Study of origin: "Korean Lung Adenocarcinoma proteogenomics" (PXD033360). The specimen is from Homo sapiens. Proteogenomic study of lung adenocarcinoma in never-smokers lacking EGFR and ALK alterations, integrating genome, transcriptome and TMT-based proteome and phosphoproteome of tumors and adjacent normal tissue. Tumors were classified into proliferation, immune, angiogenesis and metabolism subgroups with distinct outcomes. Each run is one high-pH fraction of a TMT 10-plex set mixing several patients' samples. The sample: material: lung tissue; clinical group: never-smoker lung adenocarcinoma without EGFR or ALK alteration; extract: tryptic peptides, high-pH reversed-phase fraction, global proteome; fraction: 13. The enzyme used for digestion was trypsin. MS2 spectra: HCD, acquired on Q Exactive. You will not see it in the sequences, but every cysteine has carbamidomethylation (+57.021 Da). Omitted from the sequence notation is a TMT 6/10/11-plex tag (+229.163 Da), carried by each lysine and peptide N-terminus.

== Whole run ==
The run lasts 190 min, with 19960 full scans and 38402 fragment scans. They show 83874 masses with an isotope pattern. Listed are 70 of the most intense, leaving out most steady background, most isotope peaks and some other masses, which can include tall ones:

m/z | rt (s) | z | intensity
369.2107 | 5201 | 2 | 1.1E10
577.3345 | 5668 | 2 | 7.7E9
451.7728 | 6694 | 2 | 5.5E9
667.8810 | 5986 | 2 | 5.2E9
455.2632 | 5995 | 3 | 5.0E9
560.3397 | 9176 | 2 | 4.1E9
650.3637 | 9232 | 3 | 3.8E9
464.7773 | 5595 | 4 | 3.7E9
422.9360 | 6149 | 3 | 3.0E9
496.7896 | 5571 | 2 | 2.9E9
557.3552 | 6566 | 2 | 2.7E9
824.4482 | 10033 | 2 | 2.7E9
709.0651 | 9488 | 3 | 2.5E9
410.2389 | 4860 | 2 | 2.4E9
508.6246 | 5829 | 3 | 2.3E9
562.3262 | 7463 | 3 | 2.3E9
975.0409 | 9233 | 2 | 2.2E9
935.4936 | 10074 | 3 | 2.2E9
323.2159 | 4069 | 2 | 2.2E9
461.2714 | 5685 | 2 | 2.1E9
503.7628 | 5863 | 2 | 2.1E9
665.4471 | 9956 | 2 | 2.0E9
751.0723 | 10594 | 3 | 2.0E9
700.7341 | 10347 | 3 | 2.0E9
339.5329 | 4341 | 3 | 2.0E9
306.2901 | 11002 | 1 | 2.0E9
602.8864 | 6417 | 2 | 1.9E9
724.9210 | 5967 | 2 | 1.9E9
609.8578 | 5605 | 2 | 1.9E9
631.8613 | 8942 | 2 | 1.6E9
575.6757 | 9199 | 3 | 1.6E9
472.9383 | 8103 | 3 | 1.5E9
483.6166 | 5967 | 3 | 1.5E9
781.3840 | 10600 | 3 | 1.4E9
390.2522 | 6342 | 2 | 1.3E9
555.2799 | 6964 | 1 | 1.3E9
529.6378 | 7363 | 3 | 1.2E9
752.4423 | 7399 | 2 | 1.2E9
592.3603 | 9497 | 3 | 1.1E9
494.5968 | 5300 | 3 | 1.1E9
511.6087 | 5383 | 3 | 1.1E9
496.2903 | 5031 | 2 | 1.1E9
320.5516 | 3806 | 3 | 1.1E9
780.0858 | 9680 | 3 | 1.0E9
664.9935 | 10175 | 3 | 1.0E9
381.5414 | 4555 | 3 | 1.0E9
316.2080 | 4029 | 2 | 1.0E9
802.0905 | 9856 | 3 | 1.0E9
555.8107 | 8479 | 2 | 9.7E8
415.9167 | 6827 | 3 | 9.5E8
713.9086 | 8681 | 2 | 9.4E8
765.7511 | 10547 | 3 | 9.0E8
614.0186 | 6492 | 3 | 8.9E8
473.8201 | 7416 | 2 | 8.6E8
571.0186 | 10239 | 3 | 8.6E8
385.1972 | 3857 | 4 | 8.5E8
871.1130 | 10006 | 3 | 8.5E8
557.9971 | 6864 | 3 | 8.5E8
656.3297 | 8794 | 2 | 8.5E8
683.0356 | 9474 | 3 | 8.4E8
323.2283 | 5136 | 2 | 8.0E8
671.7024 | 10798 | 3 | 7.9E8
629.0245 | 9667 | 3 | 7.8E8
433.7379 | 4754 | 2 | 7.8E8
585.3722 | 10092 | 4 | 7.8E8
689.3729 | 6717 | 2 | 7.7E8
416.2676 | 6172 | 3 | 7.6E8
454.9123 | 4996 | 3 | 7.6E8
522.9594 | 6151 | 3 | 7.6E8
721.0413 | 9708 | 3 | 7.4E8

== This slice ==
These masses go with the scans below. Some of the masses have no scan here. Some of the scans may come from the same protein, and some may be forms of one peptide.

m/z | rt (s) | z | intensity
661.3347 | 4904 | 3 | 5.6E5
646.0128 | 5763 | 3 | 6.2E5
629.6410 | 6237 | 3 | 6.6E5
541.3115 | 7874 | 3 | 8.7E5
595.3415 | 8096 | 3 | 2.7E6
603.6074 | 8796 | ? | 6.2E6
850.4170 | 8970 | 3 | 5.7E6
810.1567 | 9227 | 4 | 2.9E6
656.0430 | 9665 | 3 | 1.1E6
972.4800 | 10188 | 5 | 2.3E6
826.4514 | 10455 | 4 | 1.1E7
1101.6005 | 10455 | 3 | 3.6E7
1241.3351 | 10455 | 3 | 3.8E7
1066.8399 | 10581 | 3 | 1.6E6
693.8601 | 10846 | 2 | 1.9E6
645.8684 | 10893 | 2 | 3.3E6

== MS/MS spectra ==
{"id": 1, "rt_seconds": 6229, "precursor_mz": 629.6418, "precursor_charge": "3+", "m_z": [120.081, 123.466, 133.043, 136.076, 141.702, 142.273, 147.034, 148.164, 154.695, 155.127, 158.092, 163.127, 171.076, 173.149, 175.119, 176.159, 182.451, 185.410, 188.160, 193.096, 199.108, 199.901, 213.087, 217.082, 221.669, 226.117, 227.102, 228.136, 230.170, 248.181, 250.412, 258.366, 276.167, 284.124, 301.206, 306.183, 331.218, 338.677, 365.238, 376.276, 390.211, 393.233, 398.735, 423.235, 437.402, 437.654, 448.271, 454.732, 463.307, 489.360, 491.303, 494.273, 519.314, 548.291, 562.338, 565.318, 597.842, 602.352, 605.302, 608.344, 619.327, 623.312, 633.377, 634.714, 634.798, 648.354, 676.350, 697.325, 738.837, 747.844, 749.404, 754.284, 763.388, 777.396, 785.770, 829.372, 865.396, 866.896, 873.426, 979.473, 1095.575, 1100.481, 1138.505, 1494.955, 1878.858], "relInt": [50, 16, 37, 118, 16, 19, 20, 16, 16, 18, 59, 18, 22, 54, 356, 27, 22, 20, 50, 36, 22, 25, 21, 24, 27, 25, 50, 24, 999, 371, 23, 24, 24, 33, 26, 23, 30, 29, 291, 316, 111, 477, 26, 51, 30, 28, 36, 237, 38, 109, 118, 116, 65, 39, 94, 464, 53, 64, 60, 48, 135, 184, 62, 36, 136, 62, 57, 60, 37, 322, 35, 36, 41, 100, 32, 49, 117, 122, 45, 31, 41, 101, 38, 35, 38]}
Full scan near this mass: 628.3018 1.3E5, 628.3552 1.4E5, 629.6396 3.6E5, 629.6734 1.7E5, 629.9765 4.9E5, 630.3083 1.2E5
Top hit: YPEGSSEEREAFTR [99%]
Labelled peaks:
- 230.170: intact tag
- 393.233: b1
- 175.119: y1
- 747.844: y13 2+
- 365.238: a1
- 454.732: y7 2+
- 623.312: y5
- 634.798: y11 2+
- 619.327: b3
- 136.076: imm. Y
- 494.273: y4
- 390.211: y6 2+
- 648.354: a4
- 605.302: y5-H2O
- 697.325: b10 2+
- 158.092: y1-NH3
- 676.350: b4
- 423.235: y3
- 120.081: imm. F
- 763.388: b5
- 738.837: y13-H2O 2+
- 284.124: int PEG
- 276.167: y2

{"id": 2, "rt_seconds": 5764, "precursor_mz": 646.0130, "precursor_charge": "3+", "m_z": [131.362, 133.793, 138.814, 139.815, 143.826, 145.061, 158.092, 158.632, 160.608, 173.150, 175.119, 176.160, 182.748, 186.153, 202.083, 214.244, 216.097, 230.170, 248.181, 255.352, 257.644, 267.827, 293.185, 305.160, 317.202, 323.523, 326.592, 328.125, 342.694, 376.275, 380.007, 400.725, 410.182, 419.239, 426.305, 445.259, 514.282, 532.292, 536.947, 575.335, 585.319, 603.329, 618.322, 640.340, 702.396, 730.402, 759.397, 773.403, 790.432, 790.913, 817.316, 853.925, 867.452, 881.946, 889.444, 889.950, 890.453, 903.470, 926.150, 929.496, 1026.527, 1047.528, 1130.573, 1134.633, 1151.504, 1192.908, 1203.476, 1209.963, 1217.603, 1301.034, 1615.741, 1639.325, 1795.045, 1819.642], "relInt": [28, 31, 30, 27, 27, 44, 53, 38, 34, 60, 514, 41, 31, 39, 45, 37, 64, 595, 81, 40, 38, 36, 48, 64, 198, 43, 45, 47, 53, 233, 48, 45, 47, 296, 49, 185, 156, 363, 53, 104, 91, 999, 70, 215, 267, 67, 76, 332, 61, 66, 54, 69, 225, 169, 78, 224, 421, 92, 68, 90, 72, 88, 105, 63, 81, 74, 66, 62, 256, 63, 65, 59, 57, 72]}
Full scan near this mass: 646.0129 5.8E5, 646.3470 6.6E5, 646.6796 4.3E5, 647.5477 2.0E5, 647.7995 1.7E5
Top hit: SGASAVSGGSGVSQRPFR [99%]
Labelled peaks:
- 603.329: b5
- 230.170: intact tag
- 175.119: y1
- 532.292: b4
- 773.403: y6-NH3
- 419.239: y3
- 702.396: b6
- 1217.603: y12-NH3
- 640.340: p-NH3 3+
- 317.202: b1
- 445.259: b3
- 514.282: b4-H2O
- 1130.573: y11-NH3
- 575.335: y4
- 903.470: b9
- 585.319: b5-H2O
- 929.496: y8-NH3
- 1047.528: b11
- 759.397: b15 2+
- 305.160: y2-NH3
- 216.097: int SQ
- 790.432: y6
- 158.092: y1-NH3
- 202.083: int SGG
- 145.061: int SG

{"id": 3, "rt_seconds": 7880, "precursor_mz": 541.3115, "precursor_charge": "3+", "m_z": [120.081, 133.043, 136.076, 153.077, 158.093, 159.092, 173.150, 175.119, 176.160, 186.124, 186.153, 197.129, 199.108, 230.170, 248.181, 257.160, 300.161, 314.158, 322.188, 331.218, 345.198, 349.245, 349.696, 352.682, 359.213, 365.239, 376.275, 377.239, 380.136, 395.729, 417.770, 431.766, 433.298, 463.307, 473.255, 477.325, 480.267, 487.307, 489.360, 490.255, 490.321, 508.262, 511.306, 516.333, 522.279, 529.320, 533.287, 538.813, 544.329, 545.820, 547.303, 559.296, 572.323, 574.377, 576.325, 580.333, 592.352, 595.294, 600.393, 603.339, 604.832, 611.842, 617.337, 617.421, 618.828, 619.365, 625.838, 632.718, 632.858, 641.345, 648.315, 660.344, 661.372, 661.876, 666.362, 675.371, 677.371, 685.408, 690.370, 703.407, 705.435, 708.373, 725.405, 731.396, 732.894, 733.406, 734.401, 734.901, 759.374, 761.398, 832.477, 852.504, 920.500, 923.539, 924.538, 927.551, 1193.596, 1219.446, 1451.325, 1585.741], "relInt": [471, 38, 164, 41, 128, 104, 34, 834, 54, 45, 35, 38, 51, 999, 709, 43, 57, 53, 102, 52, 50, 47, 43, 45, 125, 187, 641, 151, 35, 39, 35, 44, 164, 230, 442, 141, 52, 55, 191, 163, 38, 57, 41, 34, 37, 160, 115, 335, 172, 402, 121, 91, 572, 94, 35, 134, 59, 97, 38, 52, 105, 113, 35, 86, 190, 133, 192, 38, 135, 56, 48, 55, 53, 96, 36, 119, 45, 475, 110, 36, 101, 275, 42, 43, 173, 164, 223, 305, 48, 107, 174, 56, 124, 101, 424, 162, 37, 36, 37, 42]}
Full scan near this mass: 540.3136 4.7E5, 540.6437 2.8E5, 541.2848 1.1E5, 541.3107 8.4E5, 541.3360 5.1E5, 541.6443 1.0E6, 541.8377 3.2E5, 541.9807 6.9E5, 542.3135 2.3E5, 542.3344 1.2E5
Top hit: ENVLFLTSGTRR [99%]
Labelled peaks:
- 230.170: intact tag
- 175.119: y1
- 572.323: b3
- 685.408: b4
- 120.081: imm. F
- 473.255: b2
- 832.477: b5
- 544.329: a3
- 927.551: b6-H2O
- 158.093: y1-NH3
- 359.213: b1
- 920.500: y8-NH3
- 559.296: y5-NH3
- 660.344: y6-NH3
- 331.218: y2
- 677.371: y6
- 395.729: y7 2+
- 576.325: y5

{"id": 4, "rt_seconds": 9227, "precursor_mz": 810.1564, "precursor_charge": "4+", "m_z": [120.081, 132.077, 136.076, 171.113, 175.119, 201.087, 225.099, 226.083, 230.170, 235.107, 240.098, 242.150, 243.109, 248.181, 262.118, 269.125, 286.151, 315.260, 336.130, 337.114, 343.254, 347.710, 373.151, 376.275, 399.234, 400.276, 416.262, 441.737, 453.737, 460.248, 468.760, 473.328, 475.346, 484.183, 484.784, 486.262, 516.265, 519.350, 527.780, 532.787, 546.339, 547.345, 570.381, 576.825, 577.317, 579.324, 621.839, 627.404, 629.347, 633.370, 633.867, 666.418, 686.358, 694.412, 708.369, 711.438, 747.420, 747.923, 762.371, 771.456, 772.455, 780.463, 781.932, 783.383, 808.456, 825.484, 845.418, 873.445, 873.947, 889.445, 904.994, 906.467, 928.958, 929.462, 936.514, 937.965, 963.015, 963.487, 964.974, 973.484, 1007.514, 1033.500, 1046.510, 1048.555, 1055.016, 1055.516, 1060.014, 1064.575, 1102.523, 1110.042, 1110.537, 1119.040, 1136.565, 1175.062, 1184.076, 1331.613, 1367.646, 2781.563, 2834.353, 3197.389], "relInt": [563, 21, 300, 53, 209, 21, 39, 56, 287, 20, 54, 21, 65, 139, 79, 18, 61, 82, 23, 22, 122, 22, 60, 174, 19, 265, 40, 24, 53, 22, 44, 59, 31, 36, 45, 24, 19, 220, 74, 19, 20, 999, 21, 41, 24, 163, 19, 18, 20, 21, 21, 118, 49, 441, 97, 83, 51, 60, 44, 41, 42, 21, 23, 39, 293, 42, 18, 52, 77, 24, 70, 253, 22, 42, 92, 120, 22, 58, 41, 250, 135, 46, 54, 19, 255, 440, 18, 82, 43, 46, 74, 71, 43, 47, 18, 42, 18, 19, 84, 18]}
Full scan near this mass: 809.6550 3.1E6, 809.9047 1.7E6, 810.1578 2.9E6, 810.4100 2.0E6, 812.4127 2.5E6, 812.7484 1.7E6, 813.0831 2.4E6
Top hit: IGFFNQQYAEQLRM[+15.9949]EETPTEYLQR as its M+1 isotope [98%]
Labelled peaks:
- 547.345: b3
- 120.081: imm. F
- 694.412: b4
- 136.076: imm. Y
- 808.456: b5
- 230.170: intact tag
- 400.276: b2
- 906.467: y7
- 519.350: a3
- 175.119: y1
- 579.324: y4
- 1007.514: y8
- 343.254: b1
- 666.418: a4
- 708.369: y5
- 936.514: b6
- 1064.575: b7
- 315.260: a1
- 262.118: int FN
- 243.109: int NQ
- 286.151: y2-NH3
- 453.737: y7 2+
- 1136.565: y9
- 416.262: y3
- 889.445: y7-NH3
- 780.463: a5
- 242.150: int QL
- 201.087: int AE
- 235.107: int YA
- 399.234: y3-NH3

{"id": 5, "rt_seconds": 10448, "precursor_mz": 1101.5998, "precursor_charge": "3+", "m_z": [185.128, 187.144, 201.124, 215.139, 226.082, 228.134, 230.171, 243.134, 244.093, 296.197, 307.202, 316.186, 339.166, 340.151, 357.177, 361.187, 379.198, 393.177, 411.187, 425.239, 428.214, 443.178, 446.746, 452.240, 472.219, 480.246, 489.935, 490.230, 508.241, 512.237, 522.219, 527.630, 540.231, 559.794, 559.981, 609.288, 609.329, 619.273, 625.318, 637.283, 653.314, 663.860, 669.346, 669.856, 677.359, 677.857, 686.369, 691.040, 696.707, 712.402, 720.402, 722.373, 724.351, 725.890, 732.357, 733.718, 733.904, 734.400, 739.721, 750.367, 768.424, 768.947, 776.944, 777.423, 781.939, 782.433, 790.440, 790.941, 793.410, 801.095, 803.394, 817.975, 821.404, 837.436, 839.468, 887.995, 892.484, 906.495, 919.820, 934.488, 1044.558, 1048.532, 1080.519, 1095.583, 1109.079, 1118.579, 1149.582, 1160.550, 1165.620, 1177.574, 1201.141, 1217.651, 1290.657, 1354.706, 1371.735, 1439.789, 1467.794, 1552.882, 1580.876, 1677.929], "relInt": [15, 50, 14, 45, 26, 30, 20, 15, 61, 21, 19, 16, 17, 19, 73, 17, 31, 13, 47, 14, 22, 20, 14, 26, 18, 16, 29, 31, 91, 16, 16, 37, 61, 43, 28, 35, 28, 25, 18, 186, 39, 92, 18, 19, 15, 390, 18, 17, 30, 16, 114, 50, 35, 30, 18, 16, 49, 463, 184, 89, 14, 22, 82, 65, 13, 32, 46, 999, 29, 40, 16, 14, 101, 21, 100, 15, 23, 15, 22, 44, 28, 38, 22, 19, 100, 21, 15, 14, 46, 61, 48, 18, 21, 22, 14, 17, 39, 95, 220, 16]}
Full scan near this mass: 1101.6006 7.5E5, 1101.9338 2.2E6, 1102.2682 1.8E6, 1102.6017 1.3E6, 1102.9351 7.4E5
Top hit: SGNTFRPEVHLLPPPSEELALNELVTLT [90%]
Labelled peaks:
- 790.941: b12 2+
- 734.400: b11 2+
- 677.857: b10 2+
- 1580.876: b12
- 637.283: int PPPSEE
- 1109.079: b18 2+
- 839.468: b13 2+
- 1552.882: a12
- 508.241: int PPPSE
- 357.177: int LNE
- 540.231: int PPSEE
- 244.093: int NE
- 1201.141: b20 2+
- 411.187: int PPSE
- 1165.620: b19 2+
- 215.139: y2-H2O
- 559.794: b8 2+
- 653.314: int PPSEEL
- 1467.794: b11
- 782.433: b12-NH3 2+
- 379.198: int PPPS
- 725.890: b11-NH3 2+
- 228.134: int LN
- 609.329: b9 2+
- 1044.558: b17 2+
- 226.082: int NE-H2O
- 892.484: b6
- 428.214: int ALNE
- 1354.706: b10
- 1118.579: b8
- 443.178: int PSEE
- 230.171: intact tag
- 669.346: b10-NH3 2+
- 1217.651: b9
- 339.166: int LNE-H2O
- 1439.789: a11
- 1677.929: b13
- 316.186: y3-H2O
- 887.995: b14 2+
- 185.128: int LA
- 243.134: int EL
- 446.746: b6 2+
- 201.124: int VT
- 781.939: b12-H2O 2+

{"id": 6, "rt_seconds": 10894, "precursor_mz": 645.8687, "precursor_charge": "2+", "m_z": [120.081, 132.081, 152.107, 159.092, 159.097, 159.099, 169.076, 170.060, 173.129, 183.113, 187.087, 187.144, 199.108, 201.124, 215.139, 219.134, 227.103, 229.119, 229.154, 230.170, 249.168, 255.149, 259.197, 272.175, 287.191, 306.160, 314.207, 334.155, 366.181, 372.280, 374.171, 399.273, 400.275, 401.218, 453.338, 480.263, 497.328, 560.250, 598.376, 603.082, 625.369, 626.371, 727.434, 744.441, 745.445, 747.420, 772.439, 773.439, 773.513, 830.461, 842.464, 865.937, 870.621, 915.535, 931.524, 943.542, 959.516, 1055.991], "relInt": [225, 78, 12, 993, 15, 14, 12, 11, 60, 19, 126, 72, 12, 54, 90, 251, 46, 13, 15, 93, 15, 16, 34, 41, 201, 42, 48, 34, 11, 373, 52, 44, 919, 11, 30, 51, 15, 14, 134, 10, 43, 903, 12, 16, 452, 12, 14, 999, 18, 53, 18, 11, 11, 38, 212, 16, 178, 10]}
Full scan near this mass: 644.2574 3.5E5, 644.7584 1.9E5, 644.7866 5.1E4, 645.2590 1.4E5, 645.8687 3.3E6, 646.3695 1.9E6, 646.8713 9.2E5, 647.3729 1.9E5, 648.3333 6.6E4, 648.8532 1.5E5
Top hit: GIPEFWLTV [99%]
Labelled peaks:
- 773.439: b5
- 159.092: imm. W
- 400.275: b2
- 626.371: b4
- 745.445: a5
- 372.280: a2
- 219.134: y2
- 120.081: imm. F
- 931.524: a6
- 287.191: b1
- 959.516: b6
- 598.376: a4
- 230.170: intact tag
- 215.139: int LT
- 187.144: int LT-CO
- 201.124: y2-H2O
- 374.171: int PEF
- 314.207: y3-H2O
- 227.103: int PE
- 306.160: int FW-CO
- 259.197: a1
- 334.155: int FW
- 497.328: b3
- 560.250: int PEFW
- 199.108: int PE-CO
- 401.218: int WLT

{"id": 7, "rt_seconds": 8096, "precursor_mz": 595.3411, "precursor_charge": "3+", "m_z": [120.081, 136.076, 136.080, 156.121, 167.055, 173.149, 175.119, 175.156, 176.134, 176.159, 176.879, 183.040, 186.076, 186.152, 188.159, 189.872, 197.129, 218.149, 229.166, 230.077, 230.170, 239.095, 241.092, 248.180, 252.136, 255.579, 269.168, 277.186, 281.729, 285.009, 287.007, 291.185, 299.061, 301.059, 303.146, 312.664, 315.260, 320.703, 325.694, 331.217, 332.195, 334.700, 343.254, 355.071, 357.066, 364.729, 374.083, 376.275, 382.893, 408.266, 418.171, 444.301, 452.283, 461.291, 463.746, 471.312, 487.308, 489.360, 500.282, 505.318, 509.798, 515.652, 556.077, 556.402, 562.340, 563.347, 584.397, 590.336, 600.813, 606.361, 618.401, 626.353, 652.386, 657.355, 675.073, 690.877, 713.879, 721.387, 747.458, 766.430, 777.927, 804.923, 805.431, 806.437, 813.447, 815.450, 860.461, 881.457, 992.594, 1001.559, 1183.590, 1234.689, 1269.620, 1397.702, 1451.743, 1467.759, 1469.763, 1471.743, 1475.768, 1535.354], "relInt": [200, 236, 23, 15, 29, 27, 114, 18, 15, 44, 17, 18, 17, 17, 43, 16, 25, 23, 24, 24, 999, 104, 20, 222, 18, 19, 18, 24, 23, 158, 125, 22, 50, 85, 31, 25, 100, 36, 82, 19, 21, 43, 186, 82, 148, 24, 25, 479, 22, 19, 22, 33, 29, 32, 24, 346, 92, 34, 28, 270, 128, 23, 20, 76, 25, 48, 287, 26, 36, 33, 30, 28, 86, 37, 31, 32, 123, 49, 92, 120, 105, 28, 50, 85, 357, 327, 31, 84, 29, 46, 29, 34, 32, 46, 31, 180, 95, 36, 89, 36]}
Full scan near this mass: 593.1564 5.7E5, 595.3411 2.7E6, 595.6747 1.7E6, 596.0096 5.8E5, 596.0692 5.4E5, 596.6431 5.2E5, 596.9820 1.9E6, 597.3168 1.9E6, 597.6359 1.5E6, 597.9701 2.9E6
Top hit: LQIYRDNFEK [99%]
Labelled peaks:
- 230.170: intact tag
- 376.275: y1
- 471.312: b2
- 584.397: b3
- 505.318: y2
- 136.076: imm. Y
- 120.081: imm. F
- 343.254: b1
- 509.798: b6 2+
- 766.430: y4
- 315.260: a1
- 747.458: b4
- 487.308: y2-H2O
- 652.386: y3
- 881.457: y5
- 556.402: a3
- 721.387: y9 2+
- 1001.559: b6-NH3
- 657.355: y8 2+
- 600.813: y7 2+
- 452.283: b5 2+
- 1183.590: y7-NH3

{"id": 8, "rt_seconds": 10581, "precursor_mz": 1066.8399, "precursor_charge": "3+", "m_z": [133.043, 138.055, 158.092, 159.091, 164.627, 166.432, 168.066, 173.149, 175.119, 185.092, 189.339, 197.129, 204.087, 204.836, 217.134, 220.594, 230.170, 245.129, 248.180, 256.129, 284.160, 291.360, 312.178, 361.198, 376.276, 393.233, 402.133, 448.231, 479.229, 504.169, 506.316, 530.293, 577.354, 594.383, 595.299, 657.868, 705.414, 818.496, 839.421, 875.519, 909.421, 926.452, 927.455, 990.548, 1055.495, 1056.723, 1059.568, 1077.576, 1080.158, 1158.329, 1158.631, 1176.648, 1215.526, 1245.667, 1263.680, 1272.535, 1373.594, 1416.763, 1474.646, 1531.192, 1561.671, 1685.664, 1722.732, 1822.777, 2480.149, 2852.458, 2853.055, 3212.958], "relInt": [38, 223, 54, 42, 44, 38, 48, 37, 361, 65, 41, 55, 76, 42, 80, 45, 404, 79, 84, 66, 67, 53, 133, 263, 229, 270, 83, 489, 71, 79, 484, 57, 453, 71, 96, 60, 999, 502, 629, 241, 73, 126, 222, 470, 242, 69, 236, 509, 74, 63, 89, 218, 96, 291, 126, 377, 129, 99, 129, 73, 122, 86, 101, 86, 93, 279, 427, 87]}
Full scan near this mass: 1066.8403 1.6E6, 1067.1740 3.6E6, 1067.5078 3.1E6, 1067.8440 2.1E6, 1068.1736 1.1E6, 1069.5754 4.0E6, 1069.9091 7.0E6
Top hit: YLAQIGDSVSLTCSTTGCESPFFSWR [99%]
Labelled peaks:
- 705.414: b4
- 839.421: y6
- 1077.576: b8
- 818.496: b5
- 448.231: y3
- 506.316: b2
- 990.548: b7
- 577.354: b3
- 230.170: intact tag
- 175.119: y1
- 1245.667: b10-H2O
- 393.233: b1
- 361.198: y2
- 1055.495: y8
- 875.519: b6
- 1059.568: b8-H2O
- 1176.648: b9
- 1373.594: y11
- 1474.646: y12
- 926.452: y7
- 1263.680: b10
- 1561.671: y13
- 1215.526: y9
- 595.299: y4
- 1158.631: b9-H2O
- 217.134: int PF-CO
- 245.129: int PF
- 909.421: y7-NH3
- 479.229: int SPFF
- 185.092: int SP
- 158.092: y1-NH3
- 159.091: imm. W
- 133.043: imm. C(cam)

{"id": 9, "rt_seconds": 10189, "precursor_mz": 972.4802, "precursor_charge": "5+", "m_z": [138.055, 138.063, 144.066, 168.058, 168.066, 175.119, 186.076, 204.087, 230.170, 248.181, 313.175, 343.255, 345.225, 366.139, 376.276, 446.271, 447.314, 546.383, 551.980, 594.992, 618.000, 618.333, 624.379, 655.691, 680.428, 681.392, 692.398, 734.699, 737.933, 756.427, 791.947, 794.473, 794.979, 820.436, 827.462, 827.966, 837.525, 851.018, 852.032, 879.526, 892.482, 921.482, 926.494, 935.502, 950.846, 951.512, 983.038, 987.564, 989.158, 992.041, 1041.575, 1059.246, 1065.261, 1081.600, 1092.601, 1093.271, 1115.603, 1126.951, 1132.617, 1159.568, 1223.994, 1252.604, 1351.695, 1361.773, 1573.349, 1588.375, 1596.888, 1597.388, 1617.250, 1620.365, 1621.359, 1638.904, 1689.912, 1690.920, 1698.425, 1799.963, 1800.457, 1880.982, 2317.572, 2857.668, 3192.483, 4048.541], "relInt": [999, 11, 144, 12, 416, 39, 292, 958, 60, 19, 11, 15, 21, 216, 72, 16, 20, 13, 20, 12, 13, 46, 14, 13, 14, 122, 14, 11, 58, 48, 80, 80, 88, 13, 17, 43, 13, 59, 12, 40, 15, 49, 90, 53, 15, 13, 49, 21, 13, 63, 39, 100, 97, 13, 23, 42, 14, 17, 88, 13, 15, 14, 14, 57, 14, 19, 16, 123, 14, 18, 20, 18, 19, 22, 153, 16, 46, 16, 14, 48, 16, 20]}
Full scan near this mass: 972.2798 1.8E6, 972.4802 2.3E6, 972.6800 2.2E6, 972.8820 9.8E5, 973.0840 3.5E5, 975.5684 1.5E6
Top hit: LSLHRPALEDLLLGSEAN[+1663.6082]LTCTLTGLR as its M+2 isotope [90%]
Labelled peaks:
- 138.055: ox HexNAc fragment
- 204.087: ox HexNAc
- 168.066: ox HexNAc-2H2O
- 186.076: ox HexNAc-H2O
- 366.139: ox HexHexNAc
- 1698.425: Y1 2+
- 144.066: ox HexNAc fragment
- 1597.388: Y0 2+ 13C
- 681.392: b10 2+
- 794.979: b12 2+ 13C
- 1132.617: Y1 3+
- 794.473: b12 2+
- 230.170: intact tag
- 851.018: b13 2+
- 737.933: b11 2+
- 1361.773: b10
- 921.482: y8
- 1800.457: Y2 2+ 13C
- 879.526: b14 2+
- 175.119: y1
- 345.225: y3
- 987.564: b16 2+
- 1596.888: Y0 2+
- 1880.982: Y3 2+
- 1799.963: Y2 2+
- 446.271: y4
- 950.846: y26 3+
- 343.255: b1
- 680.428: b4
- 820.436: y7

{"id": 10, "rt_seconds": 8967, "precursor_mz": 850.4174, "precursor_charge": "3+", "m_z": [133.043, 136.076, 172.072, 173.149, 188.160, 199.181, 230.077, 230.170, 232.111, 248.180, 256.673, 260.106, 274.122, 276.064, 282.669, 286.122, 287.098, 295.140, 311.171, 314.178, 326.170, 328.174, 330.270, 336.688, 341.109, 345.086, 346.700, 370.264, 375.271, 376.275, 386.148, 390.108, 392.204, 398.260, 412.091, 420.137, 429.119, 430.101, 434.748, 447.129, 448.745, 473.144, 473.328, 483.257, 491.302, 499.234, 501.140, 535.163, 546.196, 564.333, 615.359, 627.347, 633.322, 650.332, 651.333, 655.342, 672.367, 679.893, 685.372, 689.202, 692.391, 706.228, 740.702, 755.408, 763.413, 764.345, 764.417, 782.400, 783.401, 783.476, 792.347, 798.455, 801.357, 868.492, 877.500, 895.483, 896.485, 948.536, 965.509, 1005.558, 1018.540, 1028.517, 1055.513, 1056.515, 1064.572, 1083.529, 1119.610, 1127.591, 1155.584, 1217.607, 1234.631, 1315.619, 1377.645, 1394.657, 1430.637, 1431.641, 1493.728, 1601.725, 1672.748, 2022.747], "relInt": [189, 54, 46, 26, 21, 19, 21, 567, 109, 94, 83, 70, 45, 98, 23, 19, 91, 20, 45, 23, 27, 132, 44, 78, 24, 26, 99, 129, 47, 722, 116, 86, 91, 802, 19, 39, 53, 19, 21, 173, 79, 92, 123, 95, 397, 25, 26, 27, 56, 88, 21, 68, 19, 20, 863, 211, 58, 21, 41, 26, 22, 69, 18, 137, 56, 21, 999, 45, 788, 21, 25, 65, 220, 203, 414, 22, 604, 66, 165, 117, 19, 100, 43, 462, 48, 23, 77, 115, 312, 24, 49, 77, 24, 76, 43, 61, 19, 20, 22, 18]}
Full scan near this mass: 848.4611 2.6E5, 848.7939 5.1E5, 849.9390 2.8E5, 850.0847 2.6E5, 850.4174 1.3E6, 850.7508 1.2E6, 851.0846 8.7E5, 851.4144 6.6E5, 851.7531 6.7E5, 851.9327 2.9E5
Top hit: PAPCQICVCDNGAILCDK [99%]
Labelled peaks:
- 764.417: y4
- 651.333: y3
- 398.260: b2
- 783.401: b5
- 376.275: y1
- 896.485: b6
- 230.170: intact tag
- 1056.515: b7
- 877.500: y5
- 491.302: y2
- 1155.584: b8
- 655.342: b4
- 868.492: a6
- 133.043: imm. C(cam)
- 447.129: int CDNG
- 755.408: a5
- 370.264: a2
- 1005.558: y7
- 386.148: int PCQ
- 1127.591: a8
- 232.111: int CV-CO
- 1028.517: a7
- 276.064: int CD
- 287.098: int DNG
- 390.108: int CDN
- 1315.619: b9
- 1119.610: y8
- 1394.657: y10
- 260.106: int CV
- 627.347: a4
- 948.536: y6
- 1431.641: b10 13C
- 1234.631: y9
- 172.072: int NG
- 274.122: int IC
- 1430.637: b10
- 420.137: int CVC
- 326.170: y3 2+
- 535.163: int CVCD
- 499.234: int PCQI
- 1377.645: y10-NH3
- 1217.607: y9-NH3
- 1672.748: b13
- 230.077: int DN
- 1493.728: y11
- 633.322: y3-H2O

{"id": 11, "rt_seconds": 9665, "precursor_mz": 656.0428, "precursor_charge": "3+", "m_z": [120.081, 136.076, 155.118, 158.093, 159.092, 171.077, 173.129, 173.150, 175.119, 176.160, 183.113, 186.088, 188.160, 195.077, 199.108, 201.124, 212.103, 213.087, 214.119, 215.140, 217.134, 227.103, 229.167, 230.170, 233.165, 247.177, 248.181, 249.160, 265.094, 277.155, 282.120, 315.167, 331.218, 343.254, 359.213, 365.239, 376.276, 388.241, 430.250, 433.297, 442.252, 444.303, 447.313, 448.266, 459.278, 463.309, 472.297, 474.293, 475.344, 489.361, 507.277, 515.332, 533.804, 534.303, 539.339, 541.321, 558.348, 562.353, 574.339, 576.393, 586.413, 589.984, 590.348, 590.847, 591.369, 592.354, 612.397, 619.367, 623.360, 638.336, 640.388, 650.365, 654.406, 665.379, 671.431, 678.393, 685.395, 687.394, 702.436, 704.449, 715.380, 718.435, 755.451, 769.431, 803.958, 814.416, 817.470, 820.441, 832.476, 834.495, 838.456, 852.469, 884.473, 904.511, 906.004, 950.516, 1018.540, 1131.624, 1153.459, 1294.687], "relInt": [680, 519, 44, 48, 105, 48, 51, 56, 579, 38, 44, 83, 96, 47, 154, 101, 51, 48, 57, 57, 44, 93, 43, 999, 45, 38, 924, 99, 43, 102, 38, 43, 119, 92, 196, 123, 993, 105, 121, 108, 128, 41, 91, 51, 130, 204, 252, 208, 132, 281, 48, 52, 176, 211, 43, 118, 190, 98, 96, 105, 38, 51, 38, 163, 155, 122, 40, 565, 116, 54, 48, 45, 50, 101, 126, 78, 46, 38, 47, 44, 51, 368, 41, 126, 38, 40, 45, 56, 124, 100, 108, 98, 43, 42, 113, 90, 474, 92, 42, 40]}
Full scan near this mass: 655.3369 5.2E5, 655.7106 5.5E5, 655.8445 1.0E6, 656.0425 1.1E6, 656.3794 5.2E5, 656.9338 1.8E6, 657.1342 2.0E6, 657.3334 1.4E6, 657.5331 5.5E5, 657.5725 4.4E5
Top hit: ELFVNADLYIVAGRR as its M+1 isotope [99%]
Labelled peaks:
- 230.170: intact tag
- 120.081: imm. F
- 175.119: y1
- 619.367: b3
- 136.076: imm. Y
- 1018.540: b7
- 718.435: b4
- 472.297: b2
- 474.293: y8 2+
- 359.213: b1
- 558.348: y5
- 591.369: a3
- 459.278: y4
- 442.252: y4-NH3
- 671.431: y6
- 832.476: b5
- 331.218: y2
- 541.321: y5-NH3
- 388.241: y3
- 834.495: y7
- 1131.624: b8
- 654.406: y6-NH3
- 158.093: y1-NH3
- 817.470: y7-NH3
- 444.303: a2
- 1294.687: b9
- 803.958: y14 2+

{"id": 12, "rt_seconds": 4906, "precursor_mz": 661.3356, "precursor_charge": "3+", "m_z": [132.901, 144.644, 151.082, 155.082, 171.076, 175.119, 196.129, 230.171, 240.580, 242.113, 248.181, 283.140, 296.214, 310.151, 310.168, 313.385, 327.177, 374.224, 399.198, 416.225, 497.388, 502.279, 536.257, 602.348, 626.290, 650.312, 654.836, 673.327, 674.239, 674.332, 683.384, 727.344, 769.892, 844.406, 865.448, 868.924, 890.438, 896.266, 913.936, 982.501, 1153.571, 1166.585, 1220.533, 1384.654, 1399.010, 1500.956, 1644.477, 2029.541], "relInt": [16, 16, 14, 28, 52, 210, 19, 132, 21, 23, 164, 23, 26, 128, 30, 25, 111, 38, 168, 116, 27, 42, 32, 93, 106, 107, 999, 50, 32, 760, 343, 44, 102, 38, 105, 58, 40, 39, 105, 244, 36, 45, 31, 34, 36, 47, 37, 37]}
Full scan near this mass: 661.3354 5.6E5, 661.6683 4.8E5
Top hit: GSQGDP[+15.9949]GRP[+15.9949]GEPGLP[+15.9949]GAR [75%]
Labelled peaks:
- 654.836: y13 2+
- 674.332: b5
- 683.384: y7
- 982.501: y10
- 175.119: y1
- 399.198: y4-NH3
- 230.171: intact tag
- 416.225: y4
- 327.177: int P[+15.9949]GR
- 650.312: b11 2+
- 626.290: int P[+15.9949]GRP[+15.9949]GE
- 868.924: b16 2+
- 171.076: int P[+15.9949]G
- 727.344: b13 2+
- 502.279: b3
- 374.224: b2
- 844.406: b7
- 155.082: int PG
- 242.113: int P[+15.9949]GA

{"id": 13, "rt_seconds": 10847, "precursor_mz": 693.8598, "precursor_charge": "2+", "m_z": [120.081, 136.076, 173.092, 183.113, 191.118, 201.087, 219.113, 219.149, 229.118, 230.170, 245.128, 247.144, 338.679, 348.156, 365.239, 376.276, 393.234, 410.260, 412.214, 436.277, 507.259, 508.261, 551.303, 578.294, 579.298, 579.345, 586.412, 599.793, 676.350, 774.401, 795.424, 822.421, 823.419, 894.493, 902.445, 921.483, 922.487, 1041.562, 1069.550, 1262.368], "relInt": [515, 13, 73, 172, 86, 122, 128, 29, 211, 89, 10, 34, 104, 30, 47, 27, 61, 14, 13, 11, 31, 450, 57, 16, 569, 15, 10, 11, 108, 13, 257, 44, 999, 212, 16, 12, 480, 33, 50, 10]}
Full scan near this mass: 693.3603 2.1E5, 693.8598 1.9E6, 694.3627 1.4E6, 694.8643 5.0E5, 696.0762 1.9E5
Top hit: YDAPFVFAEV [99%]
Labelled peaks:
- 823.419: b5
- 579.298: b3
- 120.081: imm. F
- 922.487: b6
- 508.261: b2
- 795.424: a5
- 894.493: a6
- 229.118: y2-H2O
- 219.113: int FA
- 201.087: int AE
- 676.350: b4
- 230.170: intact tag
- 191.118: int FA-CO
- 173.092: int AE-CO
- 393.234: b1
- 551.303: a3
- 1069.550: b7
- 365.239: a1
- 247.144: int FV
- 1041.562: a7
- 348.156: int FAE
- 219.149: int FV-CO
- 136.076: imm. Y
- 245.128: int PF

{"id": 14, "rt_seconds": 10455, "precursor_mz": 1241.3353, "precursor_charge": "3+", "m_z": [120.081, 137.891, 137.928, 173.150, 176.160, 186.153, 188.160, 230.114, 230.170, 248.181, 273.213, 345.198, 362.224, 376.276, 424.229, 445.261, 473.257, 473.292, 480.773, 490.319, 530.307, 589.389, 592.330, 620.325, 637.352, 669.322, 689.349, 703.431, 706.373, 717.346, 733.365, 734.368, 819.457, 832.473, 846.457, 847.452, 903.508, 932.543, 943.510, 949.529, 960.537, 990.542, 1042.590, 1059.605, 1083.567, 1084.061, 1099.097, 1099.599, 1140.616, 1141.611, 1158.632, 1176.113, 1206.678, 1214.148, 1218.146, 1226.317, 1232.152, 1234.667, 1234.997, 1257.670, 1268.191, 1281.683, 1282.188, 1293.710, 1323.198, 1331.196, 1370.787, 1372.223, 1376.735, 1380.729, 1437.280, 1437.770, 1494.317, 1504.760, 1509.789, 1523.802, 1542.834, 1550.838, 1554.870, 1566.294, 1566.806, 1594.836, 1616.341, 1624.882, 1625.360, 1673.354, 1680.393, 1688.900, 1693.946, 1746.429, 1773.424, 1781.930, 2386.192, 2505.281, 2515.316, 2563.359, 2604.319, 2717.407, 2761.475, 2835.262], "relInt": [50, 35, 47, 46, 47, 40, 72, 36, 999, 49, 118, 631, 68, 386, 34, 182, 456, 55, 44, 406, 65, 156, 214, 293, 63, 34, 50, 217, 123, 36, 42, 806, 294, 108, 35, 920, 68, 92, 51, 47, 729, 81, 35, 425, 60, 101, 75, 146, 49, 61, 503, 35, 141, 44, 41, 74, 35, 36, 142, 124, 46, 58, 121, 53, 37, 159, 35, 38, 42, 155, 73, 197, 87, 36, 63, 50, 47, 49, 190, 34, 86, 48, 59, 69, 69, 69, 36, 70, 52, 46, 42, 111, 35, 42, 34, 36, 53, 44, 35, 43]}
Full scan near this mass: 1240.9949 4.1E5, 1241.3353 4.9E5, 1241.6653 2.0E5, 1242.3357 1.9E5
Top hit: DQFNLIVFSTEATQWRPSLVPASAENVNK as its M+2 isotope [99%]
Labelled peaks:
- 230.170: intact tag
- 847.452: b5
- 734.368: b4
- 960.537: b6
- 345.198: b1
- 1158.632: y9
- 473.257: b2
- 1059.605: b7
- 490.319: y2
- 376.276: y1
- 819.457: a5
- 620.325: b3
- 703.431: y4
- 592.330: a3
- 1437.770: y24 2+ 13C
- 1554.870: y13
- 445.261: a2
- 1331.196: y22 2+
- 589.389: y3
- 1380.729: y23 2+
- 1099.599: y18 2+ 13C
- 1234.997: p-NH3 3+
- 1206.678: b8
- 1257.670: y21 2+
- 706.373: a4
- 1282.188: b20 2+ 13C
- 832.473: y5
- 1084.061: b16 2+ 13C
- 932.543: a6
- 1566.806: b26 2+ 13C
- 990.542: y7
- 1099.097: y18 2+
- 1437.280: y24 2+
- 903.508: y6
- 1141.611: y9-NH3
- 1083.567: b16 2+
- 1281.683: b20 2+
- 473.292: y2-NH3
- 1293.710: b9
- 1693.946: y14-NH3
- 943.510: b6-NH3
- 120.081: imm. F
- 1523.802: b11
- 1140.616: y9-H2O
- 1550.838: y26 2+
- 1594.836: b12
- 1214.148: y20 2+
- 1376.735: b10-H2O
- 1372.223: y23-NH3 2+
- 230.114: int TQ
- 717.346: b4-NH3
- 1234.667: p-H2O 3+
- 1370.787: y11
- 1232.152: b19 2+
- 1566.294: b26 2+

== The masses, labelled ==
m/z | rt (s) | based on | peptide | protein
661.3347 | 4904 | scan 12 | GSQGDP[+15.9949]GRP[+15.9949]GEPGLP[+15.9949]GAR (uncertain) | COL5A2, if the peptide is right
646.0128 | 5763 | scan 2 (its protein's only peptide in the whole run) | SGASAVSGGSGVSQRPFR | ELL (rests on one peptide)
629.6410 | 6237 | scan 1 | YPEGSSEEREAFTR | TGM2
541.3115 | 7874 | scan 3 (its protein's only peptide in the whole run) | ENVLFLTSGTRR | MAP7 (rests on one peptide)
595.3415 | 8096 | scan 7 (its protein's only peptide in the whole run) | LQIYRDNFEK | CUL5 (rests on one peptide)
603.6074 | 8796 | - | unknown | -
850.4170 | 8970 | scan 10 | PAPCQICVCDNGAILCDK | COL5A2
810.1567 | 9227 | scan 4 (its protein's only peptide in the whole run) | IGFFNQQYAEQLRM[+15.9949]EETPTEYLQR as its M+1 isotope | ABCF1 (rests on one peptide)
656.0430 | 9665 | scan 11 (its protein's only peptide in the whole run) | ELFVNADLYIVAGRR as its M+1 isotope | ABCF1 (rests on one peptide)
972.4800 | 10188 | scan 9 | LSLHRPALEDLLLGSEAN[+1663.6082]LTCTLTGLR as its M+2 isotope | Immunoglobulin alpha-2 heavy chain (P0DOX2) (or a close relative)
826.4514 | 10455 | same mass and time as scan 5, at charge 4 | SGNTFRPEVHLLPPPSEELALNELVTLT | Immunoglobulin alpha-2 heavy chain (P0DOX2) (or a close relative)
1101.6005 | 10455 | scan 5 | SGNTFRPEVHLLPPPSEELALNELVTLT | Immunoglobulin alpha-2 heavy chain (P0DOX2) (or a close relative)
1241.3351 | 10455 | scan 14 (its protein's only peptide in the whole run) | DQFNLIVFSTEATQWRPSLVPASAENVNK as its M+2 isotope | ITIH4 (rests on one peptide)
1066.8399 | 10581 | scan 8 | YLAQIGDSVSLTCSTTGCESPFFSWR | VCAM1
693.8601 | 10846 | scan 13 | YDAPFVFAEV | TGM2
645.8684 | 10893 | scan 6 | GIPEFWLTV | NAP1L1

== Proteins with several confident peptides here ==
- Scans 1 and 13: 2 peptides of Protein-glutamine gamma-glutamyltransferase 2 (TGM2, P21980). These scans cover residues 388-397 and 445-458 of its 687 residues.
- Scans 4 and 11: 2 peptides of ATP-binding cassette sub-family F member 1 (ABCF1, Q8NE71). These scans cover residues 317-331 and 690-713 of its 845 residues.
- Scans 5 and 9: 2 peptides of Immunoglobulin alpha-2 heavy chain (P0DOX2). These scans cover residues 229-255 and 324-351 of its 455 residues. Each could also come from a close relative.